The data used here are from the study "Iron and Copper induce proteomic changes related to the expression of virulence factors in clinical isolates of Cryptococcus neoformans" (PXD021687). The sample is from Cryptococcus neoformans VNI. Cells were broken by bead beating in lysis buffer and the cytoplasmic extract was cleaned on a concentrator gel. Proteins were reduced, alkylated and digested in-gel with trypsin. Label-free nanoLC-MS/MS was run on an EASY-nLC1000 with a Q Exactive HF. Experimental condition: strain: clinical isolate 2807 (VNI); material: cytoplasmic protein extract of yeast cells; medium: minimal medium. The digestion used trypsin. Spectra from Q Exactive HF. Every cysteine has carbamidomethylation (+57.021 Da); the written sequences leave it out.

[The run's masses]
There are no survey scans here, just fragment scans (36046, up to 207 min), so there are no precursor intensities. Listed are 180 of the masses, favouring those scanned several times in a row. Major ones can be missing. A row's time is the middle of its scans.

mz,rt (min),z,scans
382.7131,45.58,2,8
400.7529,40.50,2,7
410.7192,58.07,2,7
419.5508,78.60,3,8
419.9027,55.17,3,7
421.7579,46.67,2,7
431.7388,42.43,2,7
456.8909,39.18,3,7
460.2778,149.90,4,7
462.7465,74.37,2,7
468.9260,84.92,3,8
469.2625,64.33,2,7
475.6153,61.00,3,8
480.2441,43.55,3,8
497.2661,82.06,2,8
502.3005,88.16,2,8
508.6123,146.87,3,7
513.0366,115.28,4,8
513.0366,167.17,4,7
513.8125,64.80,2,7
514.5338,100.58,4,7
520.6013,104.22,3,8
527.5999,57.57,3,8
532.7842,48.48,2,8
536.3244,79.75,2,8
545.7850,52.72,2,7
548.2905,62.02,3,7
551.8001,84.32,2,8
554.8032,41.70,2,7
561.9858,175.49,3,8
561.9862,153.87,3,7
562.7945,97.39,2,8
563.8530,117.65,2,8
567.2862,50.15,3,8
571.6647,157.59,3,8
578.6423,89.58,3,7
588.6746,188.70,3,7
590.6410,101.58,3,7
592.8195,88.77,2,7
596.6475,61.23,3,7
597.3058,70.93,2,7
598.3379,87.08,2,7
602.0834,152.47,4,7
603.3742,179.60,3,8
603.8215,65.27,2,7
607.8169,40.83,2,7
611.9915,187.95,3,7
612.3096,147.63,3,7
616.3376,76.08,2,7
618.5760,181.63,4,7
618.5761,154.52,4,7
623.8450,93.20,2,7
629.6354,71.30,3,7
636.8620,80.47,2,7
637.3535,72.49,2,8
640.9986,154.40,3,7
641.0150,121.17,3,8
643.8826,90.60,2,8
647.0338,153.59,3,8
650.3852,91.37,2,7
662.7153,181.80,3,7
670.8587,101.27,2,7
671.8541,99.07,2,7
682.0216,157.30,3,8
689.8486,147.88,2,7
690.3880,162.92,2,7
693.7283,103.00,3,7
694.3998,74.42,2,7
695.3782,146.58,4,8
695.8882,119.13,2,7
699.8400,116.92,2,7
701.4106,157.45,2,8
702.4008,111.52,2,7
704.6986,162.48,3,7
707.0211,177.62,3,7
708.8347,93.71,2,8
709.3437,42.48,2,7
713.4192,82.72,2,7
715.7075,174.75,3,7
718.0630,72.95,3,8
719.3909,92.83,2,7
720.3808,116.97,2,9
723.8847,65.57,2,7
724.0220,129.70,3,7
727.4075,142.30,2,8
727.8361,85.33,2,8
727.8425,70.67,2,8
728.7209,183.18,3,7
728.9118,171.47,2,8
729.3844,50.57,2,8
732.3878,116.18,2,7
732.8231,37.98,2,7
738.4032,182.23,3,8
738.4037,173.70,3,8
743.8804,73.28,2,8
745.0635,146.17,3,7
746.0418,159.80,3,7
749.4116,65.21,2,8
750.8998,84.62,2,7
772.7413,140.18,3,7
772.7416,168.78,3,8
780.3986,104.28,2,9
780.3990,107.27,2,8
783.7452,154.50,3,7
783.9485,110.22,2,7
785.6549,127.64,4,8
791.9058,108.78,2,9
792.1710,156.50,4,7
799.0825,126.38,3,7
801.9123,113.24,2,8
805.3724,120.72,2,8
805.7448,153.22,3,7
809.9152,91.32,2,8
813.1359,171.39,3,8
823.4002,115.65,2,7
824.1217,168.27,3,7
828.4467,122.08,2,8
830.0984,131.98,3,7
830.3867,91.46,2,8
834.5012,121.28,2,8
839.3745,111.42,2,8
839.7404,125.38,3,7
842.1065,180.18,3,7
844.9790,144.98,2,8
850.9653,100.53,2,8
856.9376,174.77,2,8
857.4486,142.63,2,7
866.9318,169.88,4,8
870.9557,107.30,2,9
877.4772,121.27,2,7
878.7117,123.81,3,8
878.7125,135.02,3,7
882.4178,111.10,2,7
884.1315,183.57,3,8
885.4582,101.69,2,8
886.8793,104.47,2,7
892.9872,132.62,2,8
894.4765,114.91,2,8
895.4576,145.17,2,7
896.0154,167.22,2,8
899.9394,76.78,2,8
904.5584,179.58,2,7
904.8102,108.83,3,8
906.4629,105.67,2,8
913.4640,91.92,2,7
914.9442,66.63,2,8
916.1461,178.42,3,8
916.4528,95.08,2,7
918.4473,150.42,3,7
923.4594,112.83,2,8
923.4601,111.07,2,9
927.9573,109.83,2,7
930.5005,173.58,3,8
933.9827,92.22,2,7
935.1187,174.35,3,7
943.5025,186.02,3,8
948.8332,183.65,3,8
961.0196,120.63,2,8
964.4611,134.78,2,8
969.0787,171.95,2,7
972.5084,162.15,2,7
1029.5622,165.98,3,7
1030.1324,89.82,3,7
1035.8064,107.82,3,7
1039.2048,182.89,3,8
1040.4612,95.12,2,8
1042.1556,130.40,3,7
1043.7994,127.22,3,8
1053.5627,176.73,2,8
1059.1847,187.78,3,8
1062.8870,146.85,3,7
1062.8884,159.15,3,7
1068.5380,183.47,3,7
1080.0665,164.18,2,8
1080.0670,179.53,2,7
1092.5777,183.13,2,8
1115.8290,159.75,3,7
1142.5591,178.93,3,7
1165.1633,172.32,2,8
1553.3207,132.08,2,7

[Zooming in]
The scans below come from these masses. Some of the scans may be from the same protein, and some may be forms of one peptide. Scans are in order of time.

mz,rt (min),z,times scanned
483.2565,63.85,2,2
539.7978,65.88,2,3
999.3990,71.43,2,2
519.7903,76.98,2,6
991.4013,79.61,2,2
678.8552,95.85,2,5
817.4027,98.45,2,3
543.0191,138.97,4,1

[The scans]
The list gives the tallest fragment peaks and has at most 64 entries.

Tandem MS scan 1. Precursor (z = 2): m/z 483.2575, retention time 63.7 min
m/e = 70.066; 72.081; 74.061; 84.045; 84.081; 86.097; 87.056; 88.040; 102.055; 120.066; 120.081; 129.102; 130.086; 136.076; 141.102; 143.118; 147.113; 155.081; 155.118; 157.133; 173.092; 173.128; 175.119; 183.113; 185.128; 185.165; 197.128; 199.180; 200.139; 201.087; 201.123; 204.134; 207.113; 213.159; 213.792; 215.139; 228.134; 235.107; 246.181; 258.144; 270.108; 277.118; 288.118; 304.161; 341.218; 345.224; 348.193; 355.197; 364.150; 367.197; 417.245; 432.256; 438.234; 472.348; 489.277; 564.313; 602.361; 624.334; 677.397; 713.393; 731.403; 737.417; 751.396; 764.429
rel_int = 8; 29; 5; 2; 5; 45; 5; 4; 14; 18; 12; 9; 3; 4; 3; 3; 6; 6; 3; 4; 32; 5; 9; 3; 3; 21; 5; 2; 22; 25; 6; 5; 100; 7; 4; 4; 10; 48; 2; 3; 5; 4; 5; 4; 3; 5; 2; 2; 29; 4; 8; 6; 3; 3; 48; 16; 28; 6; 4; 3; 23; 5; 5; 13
Ion assignments:
175.119,y1
345.224,y3
432.256,y4
489.277,y5
602.361,y6
731.403,y7
235.107,b2
364.150,b3
713.393,y7-H2O
207.113,a2
258.144,internal IGS
277.118,internal FE
84.045,immonium E-H2O
86.097,immonium L/I
102.055,immonium E
120.081,immonium F
Potential peptides:
* SFEIGSGLR (very high, 99%)

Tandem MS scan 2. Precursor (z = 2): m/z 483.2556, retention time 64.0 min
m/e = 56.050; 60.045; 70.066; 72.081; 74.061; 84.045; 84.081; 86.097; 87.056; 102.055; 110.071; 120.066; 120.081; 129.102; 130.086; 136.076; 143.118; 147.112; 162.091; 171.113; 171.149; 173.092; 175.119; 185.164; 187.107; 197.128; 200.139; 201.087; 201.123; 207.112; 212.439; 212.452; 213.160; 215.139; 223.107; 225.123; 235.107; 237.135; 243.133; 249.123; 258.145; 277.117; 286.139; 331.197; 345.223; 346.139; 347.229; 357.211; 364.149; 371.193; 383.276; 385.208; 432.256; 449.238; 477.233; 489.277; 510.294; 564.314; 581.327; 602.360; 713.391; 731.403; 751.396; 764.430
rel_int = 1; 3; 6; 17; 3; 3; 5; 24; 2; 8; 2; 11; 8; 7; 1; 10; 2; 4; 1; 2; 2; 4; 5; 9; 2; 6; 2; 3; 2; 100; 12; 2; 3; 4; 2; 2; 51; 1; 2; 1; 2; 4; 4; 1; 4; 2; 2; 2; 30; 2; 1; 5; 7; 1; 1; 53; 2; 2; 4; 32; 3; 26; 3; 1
Same precursor as scan 1 and at about the same time. The peaks in common include scan 1's b2, b3, y1, y3, y4, y5, y6 and y7.
Ion assignments:
175.119,y1
345.223,y3
432.256,y4
489.277,y5
602.360,y6
731.403,y7
235.107,b2
364.149,b3
477.233,b4
713.391,y7-H2O
346.139,b3-H2O
60.045,a1
207.112,a2
449.238,a4
143.118,internal IG-CO
171.113,internal IG
215.139,internal EI-CO
225.123,internal EI-H2O
243.133,internal EI
249.123,internal FE-CO
258.145,internal IGS
277.117,internal FE
84.045,immonium E-H2O
86.097,immonium L/I
102.055,immonium E
120.081,immonium F
Potential peptides:
* SFEIGSGLR (very high, 99%)

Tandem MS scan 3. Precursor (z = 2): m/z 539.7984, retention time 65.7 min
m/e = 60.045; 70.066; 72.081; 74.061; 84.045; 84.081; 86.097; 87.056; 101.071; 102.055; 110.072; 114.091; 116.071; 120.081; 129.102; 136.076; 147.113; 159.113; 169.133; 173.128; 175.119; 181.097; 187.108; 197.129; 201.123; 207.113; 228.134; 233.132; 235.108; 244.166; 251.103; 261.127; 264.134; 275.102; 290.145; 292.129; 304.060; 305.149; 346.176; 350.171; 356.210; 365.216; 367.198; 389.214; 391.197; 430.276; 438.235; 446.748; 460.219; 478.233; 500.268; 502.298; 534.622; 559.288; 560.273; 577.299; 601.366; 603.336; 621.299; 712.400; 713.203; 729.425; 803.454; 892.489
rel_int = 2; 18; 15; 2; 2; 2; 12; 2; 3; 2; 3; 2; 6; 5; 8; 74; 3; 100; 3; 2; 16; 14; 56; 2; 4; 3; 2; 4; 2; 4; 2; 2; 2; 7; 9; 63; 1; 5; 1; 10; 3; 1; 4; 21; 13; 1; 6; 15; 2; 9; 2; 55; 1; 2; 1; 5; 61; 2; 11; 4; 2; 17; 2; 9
Ion assignments:
175.119,y1
290.145,y2
389.214,y3
502.298,y4
601.366,y5
729.425,y6
365.216,y6(2+)
892.489,y7
446.748,y7(2+)
187.108,b2
350.171,b3
478.233,b4
577.299,b5
712.400,y6-NH3
356.210,y6-H2O(2+)
438.235,y7-NH3(2+)
460.219,b4-H2O
559.288,b5-H2O
560.273,b5-NH3
60.045,a1
159.113,a2
228.134,internal QV
264.134,internal YQ-CO
292.129,internal YQ
391.197,internal VYQ
72.081,immonium V
84.045,immonium Q-NH3
86.097,immonium L/I
101.071,immonium Q
136.076,immonium Y
Potential peptides:
* SVYQVIVDR (very high, 99%)

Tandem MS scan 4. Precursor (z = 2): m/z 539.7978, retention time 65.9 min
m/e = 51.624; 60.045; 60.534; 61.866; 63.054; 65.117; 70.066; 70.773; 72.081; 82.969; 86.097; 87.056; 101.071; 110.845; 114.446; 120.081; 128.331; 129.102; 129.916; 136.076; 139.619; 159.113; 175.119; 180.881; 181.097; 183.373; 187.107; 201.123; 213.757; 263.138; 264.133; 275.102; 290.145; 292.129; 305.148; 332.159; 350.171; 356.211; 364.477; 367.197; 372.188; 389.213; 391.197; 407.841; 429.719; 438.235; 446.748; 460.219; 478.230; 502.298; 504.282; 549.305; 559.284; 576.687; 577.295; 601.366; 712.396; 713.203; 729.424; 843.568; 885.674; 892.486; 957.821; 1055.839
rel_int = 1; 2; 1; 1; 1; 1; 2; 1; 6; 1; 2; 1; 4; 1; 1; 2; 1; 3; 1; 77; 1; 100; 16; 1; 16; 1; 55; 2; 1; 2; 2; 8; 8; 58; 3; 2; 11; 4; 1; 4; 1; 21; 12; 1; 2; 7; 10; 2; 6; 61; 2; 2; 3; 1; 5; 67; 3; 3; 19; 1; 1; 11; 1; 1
Same precursor as scan 3 and at about the same time. Shared peaks include that scan's y1, y2, y3, y4, y5, y6, y7 and y7(2+).
Ion assignments:
175.119,y1
290.145,y2
389.213,y3
502.298,y4
601.366,y5
729.424,y6
892.486,y7
446.748,y7(2+)
187.107,b2
350.171,b3
478.230,b4
577.295,b5
372.188,y3-NH3
712.396,y6-NH3
356.211,y6-H2O(2+)
438.235,y7-NH3(2+)
332.159,b3-H2O
460.219,b4-H2O
559.284,b5-H2O
60.045,a1
159.113,a2
549.305,a5
263.138,internal VY
264.133,internal YQ-CO
292.129,internal YQ
391.197,internal VYQ
504.282,internal YQVI
72.081,immonium V
86.097,immonium L/I
101.071,immonium Q
136.076,immonium Y
Potential peptides:
* SVYQVIVDR (very high, 99%)

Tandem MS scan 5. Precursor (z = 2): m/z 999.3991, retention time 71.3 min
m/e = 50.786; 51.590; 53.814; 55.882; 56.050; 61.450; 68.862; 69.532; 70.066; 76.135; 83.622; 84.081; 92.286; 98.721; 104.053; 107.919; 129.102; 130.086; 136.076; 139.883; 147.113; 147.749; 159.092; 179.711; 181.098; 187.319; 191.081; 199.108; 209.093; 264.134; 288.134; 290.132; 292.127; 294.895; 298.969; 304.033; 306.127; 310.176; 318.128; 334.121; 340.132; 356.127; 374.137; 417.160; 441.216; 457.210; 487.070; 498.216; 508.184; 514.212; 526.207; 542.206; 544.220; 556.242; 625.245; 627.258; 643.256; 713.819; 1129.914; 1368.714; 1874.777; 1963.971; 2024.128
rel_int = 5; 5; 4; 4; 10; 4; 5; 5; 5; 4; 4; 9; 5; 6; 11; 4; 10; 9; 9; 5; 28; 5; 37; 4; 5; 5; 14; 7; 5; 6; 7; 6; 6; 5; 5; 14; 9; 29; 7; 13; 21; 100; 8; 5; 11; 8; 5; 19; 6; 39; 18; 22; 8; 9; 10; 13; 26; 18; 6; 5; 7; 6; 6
Ion assignments:
147.113,y1
310.176,y2
441.216,y3
556.242,y4
374.137,b3
129.102,y1-H2O
130.086,y1-NH3
209.093,b2-H2O
356.127,b3-H2O
542.206,b4-H2O
643.256,b5-H2O
199.108,a2
288.134,internal WT
306.127,internal M(+15.99)W-CO
334.121,internal M(+15.99)W
70.066,immonium P
84.081,immonium K-NH3
104.053,immonium M
136.076,immonium Y
159.092,immonium W
Potential peptides:
* EPM(+15.99)WTSNYDTNSDMYK (high, 90%)

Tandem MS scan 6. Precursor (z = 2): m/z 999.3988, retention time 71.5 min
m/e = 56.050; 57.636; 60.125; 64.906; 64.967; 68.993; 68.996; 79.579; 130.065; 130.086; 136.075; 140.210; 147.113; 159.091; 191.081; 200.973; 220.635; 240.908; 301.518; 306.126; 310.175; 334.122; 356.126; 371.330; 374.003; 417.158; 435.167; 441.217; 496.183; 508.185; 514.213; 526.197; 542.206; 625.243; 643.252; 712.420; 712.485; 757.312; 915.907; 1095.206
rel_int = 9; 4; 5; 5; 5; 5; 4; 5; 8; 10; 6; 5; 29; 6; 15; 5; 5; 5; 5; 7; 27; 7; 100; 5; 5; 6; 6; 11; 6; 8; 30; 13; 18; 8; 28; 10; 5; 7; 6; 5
The same precursor as scan 5 and at about the same time. Shared peaks include scan 5's y1, y2 and y3.
Ion assignments:
147.113,y1
310.175,y2
441.217,y3
757.312,y6
130.086,y1-NH3
356.126,b3-H2O
542.206,b4-H2O
643.252,b5-H2O
306.126,internal M(+15.99)W-CO
334.122,internal M(+15.99)W
417.158,internal M(+15.99)WT-H2O
435.167,internal M(+15.99)WT
136.075,immonium Y
159.091,immonium W
Potential peptides:
* EPM(+15.99)WTSNYDTNSDMYK (high, 90%)

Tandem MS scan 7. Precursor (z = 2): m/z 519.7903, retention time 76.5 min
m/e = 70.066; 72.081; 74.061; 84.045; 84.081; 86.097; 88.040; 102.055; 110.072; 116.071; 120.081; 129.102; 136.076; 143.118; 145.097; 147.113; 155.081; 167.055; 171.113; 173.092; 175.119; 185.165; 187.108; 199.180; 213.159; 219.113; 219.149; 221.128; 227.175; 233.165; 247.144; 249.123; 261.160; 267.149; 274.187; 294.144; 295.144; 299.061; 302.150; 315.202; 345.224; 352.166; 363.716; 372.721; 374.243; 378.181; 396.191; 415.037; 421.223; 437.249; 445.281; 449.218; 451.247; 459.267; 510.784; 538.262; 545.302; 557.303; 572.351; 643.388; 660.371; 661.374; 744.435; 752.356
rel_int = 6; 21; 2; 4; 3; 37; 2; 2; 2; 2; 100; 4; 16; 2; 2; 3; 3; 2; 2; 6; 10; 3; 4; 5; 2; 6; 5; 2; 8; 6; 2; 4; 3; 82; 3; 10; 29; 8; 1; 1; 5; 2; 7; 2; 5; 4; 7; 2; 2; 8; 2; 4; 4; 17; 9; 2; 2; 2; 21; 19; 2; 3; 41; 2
Ion assignments:
175.119,y1
274.187,y2
345.224,y3
459.267,y4
572.351,y5
643.388,y6
744.435,y7
372.721,y7(2+)
295.144,b2
396.191,b3
363.716,y7-H2O(2+)
437.249,y8-H2O(2+)
378.181,b3-H2O
449.218,b4-H2O
267.149,a2
510.784,precursor-H2O(2+)
143.118,internal AV-CO
145.097,internal TA-CO
155.081,internal TA-H2O
171.113,internal AV
173.092,internal TA
221.128,internal FT-CO
249.123,internal FT
72.081,immonium V
74.061,immonium T
86.097,immonium L/I
120.081,immonium F
Potential peptides:
* FFTALNAVR (very high, 99%)

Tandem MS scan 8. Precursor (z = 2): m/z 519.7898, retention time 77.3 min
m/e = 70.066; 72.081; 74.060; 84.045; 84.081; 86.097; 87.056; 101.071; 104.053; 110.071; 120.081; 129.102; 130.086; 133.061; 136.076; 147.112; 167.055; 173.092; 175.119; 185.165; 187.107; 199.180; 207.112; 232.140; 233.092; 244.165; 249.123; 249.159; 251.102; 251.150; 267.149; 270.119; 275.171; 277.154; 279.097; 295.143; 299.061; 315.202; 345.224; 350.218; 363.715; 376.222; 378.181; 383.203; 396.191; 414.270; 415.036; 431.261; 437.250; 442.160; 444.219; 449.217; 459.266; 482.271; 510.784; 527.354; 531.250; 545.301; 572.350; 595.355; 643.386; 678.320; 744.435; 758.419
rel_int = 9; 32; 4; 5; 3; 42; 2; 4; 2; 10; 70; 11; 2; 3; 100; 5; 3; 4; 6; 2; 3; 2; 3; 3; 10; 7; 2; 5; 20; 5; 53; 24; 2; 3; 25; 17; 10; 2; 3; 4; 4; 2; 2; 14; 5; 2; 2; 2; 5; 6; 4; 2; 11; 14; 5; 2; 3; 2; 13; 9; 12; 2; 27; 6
The same precursor as scan 7. Shared peaks include scan 7's b2, b3, y1, y3, y4, y5, y6 and y7.
Ion assignments:
175.119,y1
345.224,y3
459.266,y4
572.350,y5
643.386,y6
744.435,y7
295.143,b2
396.191,b3
363.715,y7-H2O(2+)
437.250,y8-H2O(2+)
378.181,b3-H2O
449.217,b4-H2O
267.149,a2
510.784,precursor-H2O(2+)
173.092,internal TA
249.123,internal FT
72.081,immonium V
74.060,immonium T
86.097,immonium L/I
87.056,immonium N
120.081,immonium F
Potential peptides:
* FFTALNAVR (very high, 99%)

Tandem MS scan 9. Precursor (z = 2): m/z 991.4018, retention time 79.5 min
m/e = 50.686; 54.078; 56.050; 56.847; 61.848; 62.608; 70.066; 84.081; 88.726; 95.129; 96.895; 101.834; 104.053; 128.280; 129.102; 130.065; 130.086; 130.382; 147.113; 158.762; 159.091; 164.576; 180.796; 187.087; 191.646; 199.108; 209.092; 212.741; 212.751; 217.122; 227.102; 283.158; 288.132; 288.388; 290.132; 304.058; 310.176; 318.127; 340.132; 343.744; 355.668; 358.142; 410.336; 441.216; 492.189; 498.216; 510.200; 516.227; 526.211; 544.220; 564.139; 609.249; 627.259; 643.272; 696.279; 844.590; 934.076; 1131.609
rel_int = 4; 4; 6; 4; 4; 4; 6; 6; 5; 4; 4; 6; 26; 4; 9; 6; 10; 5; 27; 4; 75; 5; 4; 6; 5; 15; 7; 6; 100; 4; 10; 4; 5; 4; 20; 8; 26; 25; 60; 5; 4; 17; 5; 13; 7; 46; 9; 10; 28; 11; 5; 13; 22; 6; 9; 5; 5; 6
Relative to scan 6, the neutral mass is about 15.99 Da lighter. Shared peaks include scan 6's y1, y2 and y3.
Ion assignments:
147.113,y1
310.176,y2
441.216,y3
643.272,y5
227.102,b2
358.142,b3
544.220,b4
129.102,y1-H2O
130.086,y1-NH3
209.092,b2-H2O
340.132,b3-H2O
526.211,b4-H2O
627.259,b5-H2O
199.108,a2
516.227,a4
288.132,internal WT
290.132,internal MW-CO
318.127,internal MW
70.066,immonium P
84.081,immonium K-NH3
104.053,immonium M
159.091,immonium W
Potential peptides:
* EPMWTSNYDTNSDMYK (high, 90%)

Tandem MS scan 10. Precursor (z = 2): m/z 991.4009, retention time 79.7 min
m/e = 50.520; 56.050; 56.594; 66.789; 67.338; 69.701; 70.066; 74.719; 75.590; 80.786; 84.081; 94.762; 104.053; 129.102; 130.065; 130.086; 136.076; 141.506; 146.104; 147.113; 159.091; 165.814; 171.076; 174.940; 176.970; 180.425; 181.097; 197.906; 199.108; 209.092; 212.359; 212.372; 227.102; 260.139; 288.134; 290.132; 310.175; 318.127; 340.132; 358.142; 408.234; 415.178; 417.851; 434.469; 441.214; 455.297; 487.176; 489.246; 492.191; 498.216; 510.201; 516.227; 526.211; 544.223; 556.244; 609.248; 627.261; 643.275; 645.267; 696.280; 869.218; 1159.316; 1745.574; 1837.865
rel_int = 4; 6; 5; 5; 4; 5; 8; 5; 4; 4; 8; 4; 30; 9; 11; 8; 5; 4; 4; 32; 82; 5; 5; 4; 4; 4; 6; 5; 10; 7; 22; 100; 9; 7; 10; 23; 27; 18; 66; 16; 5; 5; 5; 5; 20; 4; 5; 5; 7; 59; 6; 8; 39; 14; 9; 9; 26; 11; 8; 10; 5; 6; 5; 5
Same precursor as scan 9 and at about the same time. Recurring here: that scan's b2, b3, b4, y1, y2, y3 and y5.
Ion assignments:
147.113,y1
310.175,y2
441.214,y3
556.244,y4
643.275,y5
227.102,b2
358.142,b3
544.223,b4
645.267,b5
129.102,y1-H2O
130.086,y1-NH3
209.092,b2-H2O
340.132,b3-H2O
526.211,b4-H2O
627.261,b5-H2O
199.108,a2
516.227,a4
260.139,internal WT-CO
288.134,internal WT
290.132,internal MW-CO
318.127,internal MW
415.178,internal PMW
70.066,immonium P
84.081,immonium K-NH3
104.053,immonium M
136.076,immonium Y
159.091,immonium W
Potential peptides:
* EPMWTSNYDTNSDMYK (very high, 99%)

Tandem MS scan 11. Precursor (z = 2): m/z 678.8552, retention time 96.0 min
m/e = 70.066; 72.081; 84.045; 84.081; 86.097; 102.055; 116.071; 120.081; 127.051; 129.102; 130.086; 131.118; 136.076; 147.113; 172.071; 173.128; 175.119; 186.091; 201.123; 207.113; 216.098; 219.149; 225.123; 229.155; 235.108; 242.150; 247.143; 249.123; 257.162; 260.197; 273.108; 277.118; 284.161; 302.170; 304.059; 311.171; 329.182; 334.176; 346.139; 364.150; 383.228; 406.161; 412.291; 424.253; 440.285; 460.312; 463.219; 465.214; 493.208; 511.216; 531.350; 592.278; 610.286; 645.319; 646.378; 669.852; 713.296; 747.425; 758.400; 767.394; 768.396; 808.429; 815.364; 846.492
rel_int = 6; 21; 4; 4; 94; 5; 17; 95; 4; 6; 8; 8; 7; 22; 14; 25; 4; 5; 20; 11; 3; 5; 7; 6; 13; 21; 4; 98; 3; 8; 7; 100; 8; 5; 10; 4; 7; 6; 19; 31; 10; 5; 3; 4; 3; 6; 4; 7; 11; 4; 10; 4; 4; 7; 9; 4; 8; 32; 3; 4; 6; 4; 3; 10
Ion assignments:
147.113,y1
260.197,y2
460.312,y4
531.350,y5
646.378,y6
747.425,y7
846.492,y8
277.118,b2
364.150,b3
511.216,b4
610.286,b5
129.102,y1-H2O
130.086,y1-NH3
346.139,b3-H2O
493.208,b4-H2O
592.278,b5-H2O
249.123,a2
669.852,precursor-H2O(2+)
173.128,internal VT-CO
201.123,internal VT
207.113,internal SF-CO
219.149,internal FV-CO
235.108,internal SF
247.143,internal FV
334.176,internal SFV
463.219,internal ESFV
72.081,immonium V
84.045,immonium E-H2O
84.081,immonium K-NH3
86.097,immonium L/I
102.055,immonium E
120.081,immonium F
Potential peptides:
* FESFVTDASLIK (very high, 99%)

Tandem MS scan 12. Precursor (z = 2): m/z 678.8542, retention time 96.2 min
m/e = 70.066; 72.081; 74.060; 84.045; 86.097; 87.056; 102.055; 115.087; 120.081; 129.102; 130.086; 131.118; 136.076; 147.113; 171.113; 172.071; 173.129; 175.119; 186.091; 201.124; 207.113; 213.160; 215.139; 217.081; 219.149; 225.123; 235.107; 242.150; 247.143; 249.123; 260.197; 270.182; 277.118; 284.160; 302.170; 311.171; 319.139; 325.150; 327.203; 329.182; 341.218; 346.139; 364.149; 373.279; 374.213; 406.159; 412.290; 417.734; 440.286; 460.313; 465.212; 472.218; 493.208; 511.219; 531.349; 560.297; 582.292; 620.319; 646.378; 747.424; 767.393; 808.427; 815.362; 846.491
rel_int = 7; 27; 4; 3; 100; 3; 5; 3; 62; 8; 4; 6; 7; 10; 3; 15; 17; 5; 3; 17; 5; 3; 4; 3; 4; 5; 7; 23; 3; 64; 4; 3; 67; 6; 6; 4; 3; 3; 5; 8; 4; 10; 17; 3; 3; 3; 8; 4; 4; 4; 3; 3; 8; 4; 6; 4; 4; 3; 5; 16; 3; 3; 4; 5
The same precursor as scan 11 and at about the same time. The peaks in common include scan 11's b4, y1, y2, y4, y5, y6, y7 and y8.
Ion assignments:
147.113,y1
260.197,y2
373.279,y3
460.313,y4
531.349,y5
646.378,y6
747.424,y7
374.213,y7(2+)
846.491,y8
277.118,b2
364.149,b3
511.219,b4
129.102,y1-H2O
130.086,y1-NH3
346.139,b3-H2O
493.208,b4-H2O
249.123,a2
173.129,internal VT-CO
201.124,internal VT
207.113,internal SF-CO
217.081,internal ES
219.149,internal FV-CO
235.107,internal SF
247.143,internal FV
72.081,immonium V
74.060,immonium T
84.045,immonium E-H2O
86.097,immonium L/I
102.055,immonium E
120.081,immonium F
Potential peptides:
* FESFVTDASLIK (very high, 99%)

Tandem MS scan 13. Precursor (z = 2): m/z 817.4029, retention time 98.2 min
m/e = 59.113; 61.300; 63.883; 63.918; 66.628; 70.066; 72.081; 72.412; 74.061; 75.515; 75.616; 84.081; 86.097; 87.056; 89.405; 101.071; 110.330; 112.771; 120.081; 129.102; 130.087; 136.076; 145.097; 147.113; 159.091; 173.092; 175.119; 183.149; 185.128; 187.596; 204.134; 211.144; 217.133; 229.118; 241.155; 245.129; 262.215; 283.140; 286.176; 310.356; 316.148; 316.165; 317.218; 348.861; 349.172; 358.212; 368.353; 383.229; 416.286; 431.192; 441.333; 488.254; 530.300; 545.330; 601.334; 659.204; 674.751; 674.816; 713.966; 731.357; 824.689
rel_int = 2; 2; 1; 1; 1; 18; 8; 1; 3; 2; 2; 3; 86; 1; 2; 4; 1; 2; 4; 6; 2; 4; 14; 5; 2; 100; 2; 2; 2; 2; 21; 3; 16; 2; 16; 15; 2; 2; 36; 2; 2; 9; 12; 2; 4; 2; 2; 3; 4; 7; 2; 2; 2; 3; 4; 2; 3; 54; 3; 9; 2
Ion assignments:
147.113,y1
204.134,y2
317.218,y3
416.286,y4
545.330,y5
674.816,y12(2+)
731.357,y13(2+)
173.092,b2
286.176,b3
383.229,b4
530.300,b5
601.334,b6
129.102,y1-H2O
130.087,y1-NH3
74.061,a1
145.097,a2
183.149,internal LP-CO
185.128,internal AL
211.144,internal LP
217.133,internal PF-CO
229.118,internal EV
245.129,internal PF
316.165,internal PFA
358.212,internal LPF
431.192,internal PFAD
70.066,immonium P
72.081,immonium V
84.081,immonium K-NH3
86.097,immonium L/I
120.081,immonium F
Potential peptides:
* TALPFADEEDEVLGK (very high, 99%)

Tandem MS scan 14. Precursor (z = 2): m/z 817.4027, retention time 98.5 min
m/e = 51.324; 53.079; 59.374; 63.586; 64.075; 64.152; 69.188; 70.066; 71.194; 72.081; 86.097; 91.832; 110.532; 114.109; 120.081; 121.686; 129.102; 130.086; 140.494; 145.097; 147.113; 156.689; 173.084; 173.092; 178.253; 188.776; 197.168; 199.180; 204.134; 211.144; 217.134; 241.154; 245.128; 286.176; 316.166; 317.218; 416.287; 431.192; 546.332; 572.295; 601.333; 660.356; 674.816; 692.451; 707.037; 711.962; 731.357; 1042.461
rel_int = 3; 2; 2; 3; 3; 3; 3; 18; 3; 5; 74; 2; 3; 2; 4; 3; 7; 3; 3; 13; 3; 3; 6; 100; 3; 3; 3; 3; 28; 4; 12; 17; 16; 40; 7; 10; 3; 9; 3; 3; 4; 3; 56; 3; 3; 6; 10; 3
Same precursor as scan 13 and at about the same time. Shared peaks include scan 13's b3, b6, y1, y2, y3, y4, y12(2+) and y13(2+).
Ion assignments:
147.113,y1
204.134,y2
317.218,y3
416.287,y4
660.356,y6
674.816,y12(2+)
731.357,y13(2+)
173.092,b2
286.176,b3
601.333,b6
129.102,y1-H2O
130.086,y1-NH3
145.097,a2
211.144,internal LP
217.134,internal PF-CO
245.128,internal PF
316.166,internal PFA
431.192,internal PFAD
70.066,immonium P
72.081,immonium V
86.097,immonium L/I
120.081,immonium F
Potential peptides:
* TALPFADEEDEVLGK (very high, 99%)

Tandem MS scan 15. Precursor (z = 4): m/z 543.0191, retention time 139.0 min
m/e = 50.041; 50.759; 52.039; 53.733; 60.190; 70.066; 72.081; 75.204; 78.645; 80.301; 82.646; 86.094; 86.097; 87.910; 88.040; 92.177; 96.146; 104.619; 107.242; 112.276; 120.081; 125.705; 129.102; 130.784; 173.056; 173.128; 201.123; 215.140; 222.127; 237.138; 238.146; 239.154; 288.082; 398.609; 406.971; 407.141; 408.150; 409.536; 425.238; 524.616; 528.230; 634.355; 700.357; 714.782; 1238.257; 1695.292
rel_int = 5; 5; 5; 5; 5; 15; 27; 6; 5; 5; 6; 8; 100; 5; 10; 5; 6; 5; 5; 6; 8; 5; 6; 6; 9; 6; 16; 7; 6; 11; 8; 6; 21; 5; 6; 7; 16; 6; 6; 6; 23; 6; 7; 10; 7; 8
Ion assignments: no ion series assigned
Potential peptides: no confident match

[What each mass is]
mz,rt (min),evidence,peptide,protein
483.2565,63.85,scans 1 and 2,SFEIGSGLR,Chorismate synthase (J9VXQ9)
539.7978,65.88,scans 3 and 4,SVYQVIVDR,alpha-amylase (J9VQD3)
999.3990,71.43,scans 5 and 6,EPM(+15.99)WTSNYDTNSDMYK,alpha-amylase (J9VQD3)
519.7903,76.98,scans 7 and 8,FFTALNAVR,alpha-amylase (J9VQD3)
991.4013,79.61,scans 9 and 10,EPMWTSNYDTNSDMYK,alpha-amylase (J9VQD3)
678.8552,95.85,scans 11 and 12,FESFVTDASLIK,alpha-amylase (J9VQD3)
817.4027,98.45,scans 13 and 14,TALPFADEEDEVLGK,Chorismate synthase (J9VXQ9)
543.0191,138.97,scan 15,unlabelled,-

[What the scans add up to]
- Scans 1, 2, 13 and 14: 2 peptides of Chorismate synthase (CNAG_05623, J9VXQ9). These scans cover residues 161-175 and 258-266 of its 421 residues.
- Scans 3, 4, 5, 6, 7, 8, 9, 10, 11 and 12: 4 peptides of alpha-amylase (CNAG_02189, J9VQD3). These scans cover residues 31-39, 322-333 and 366-390 of its 532 residues.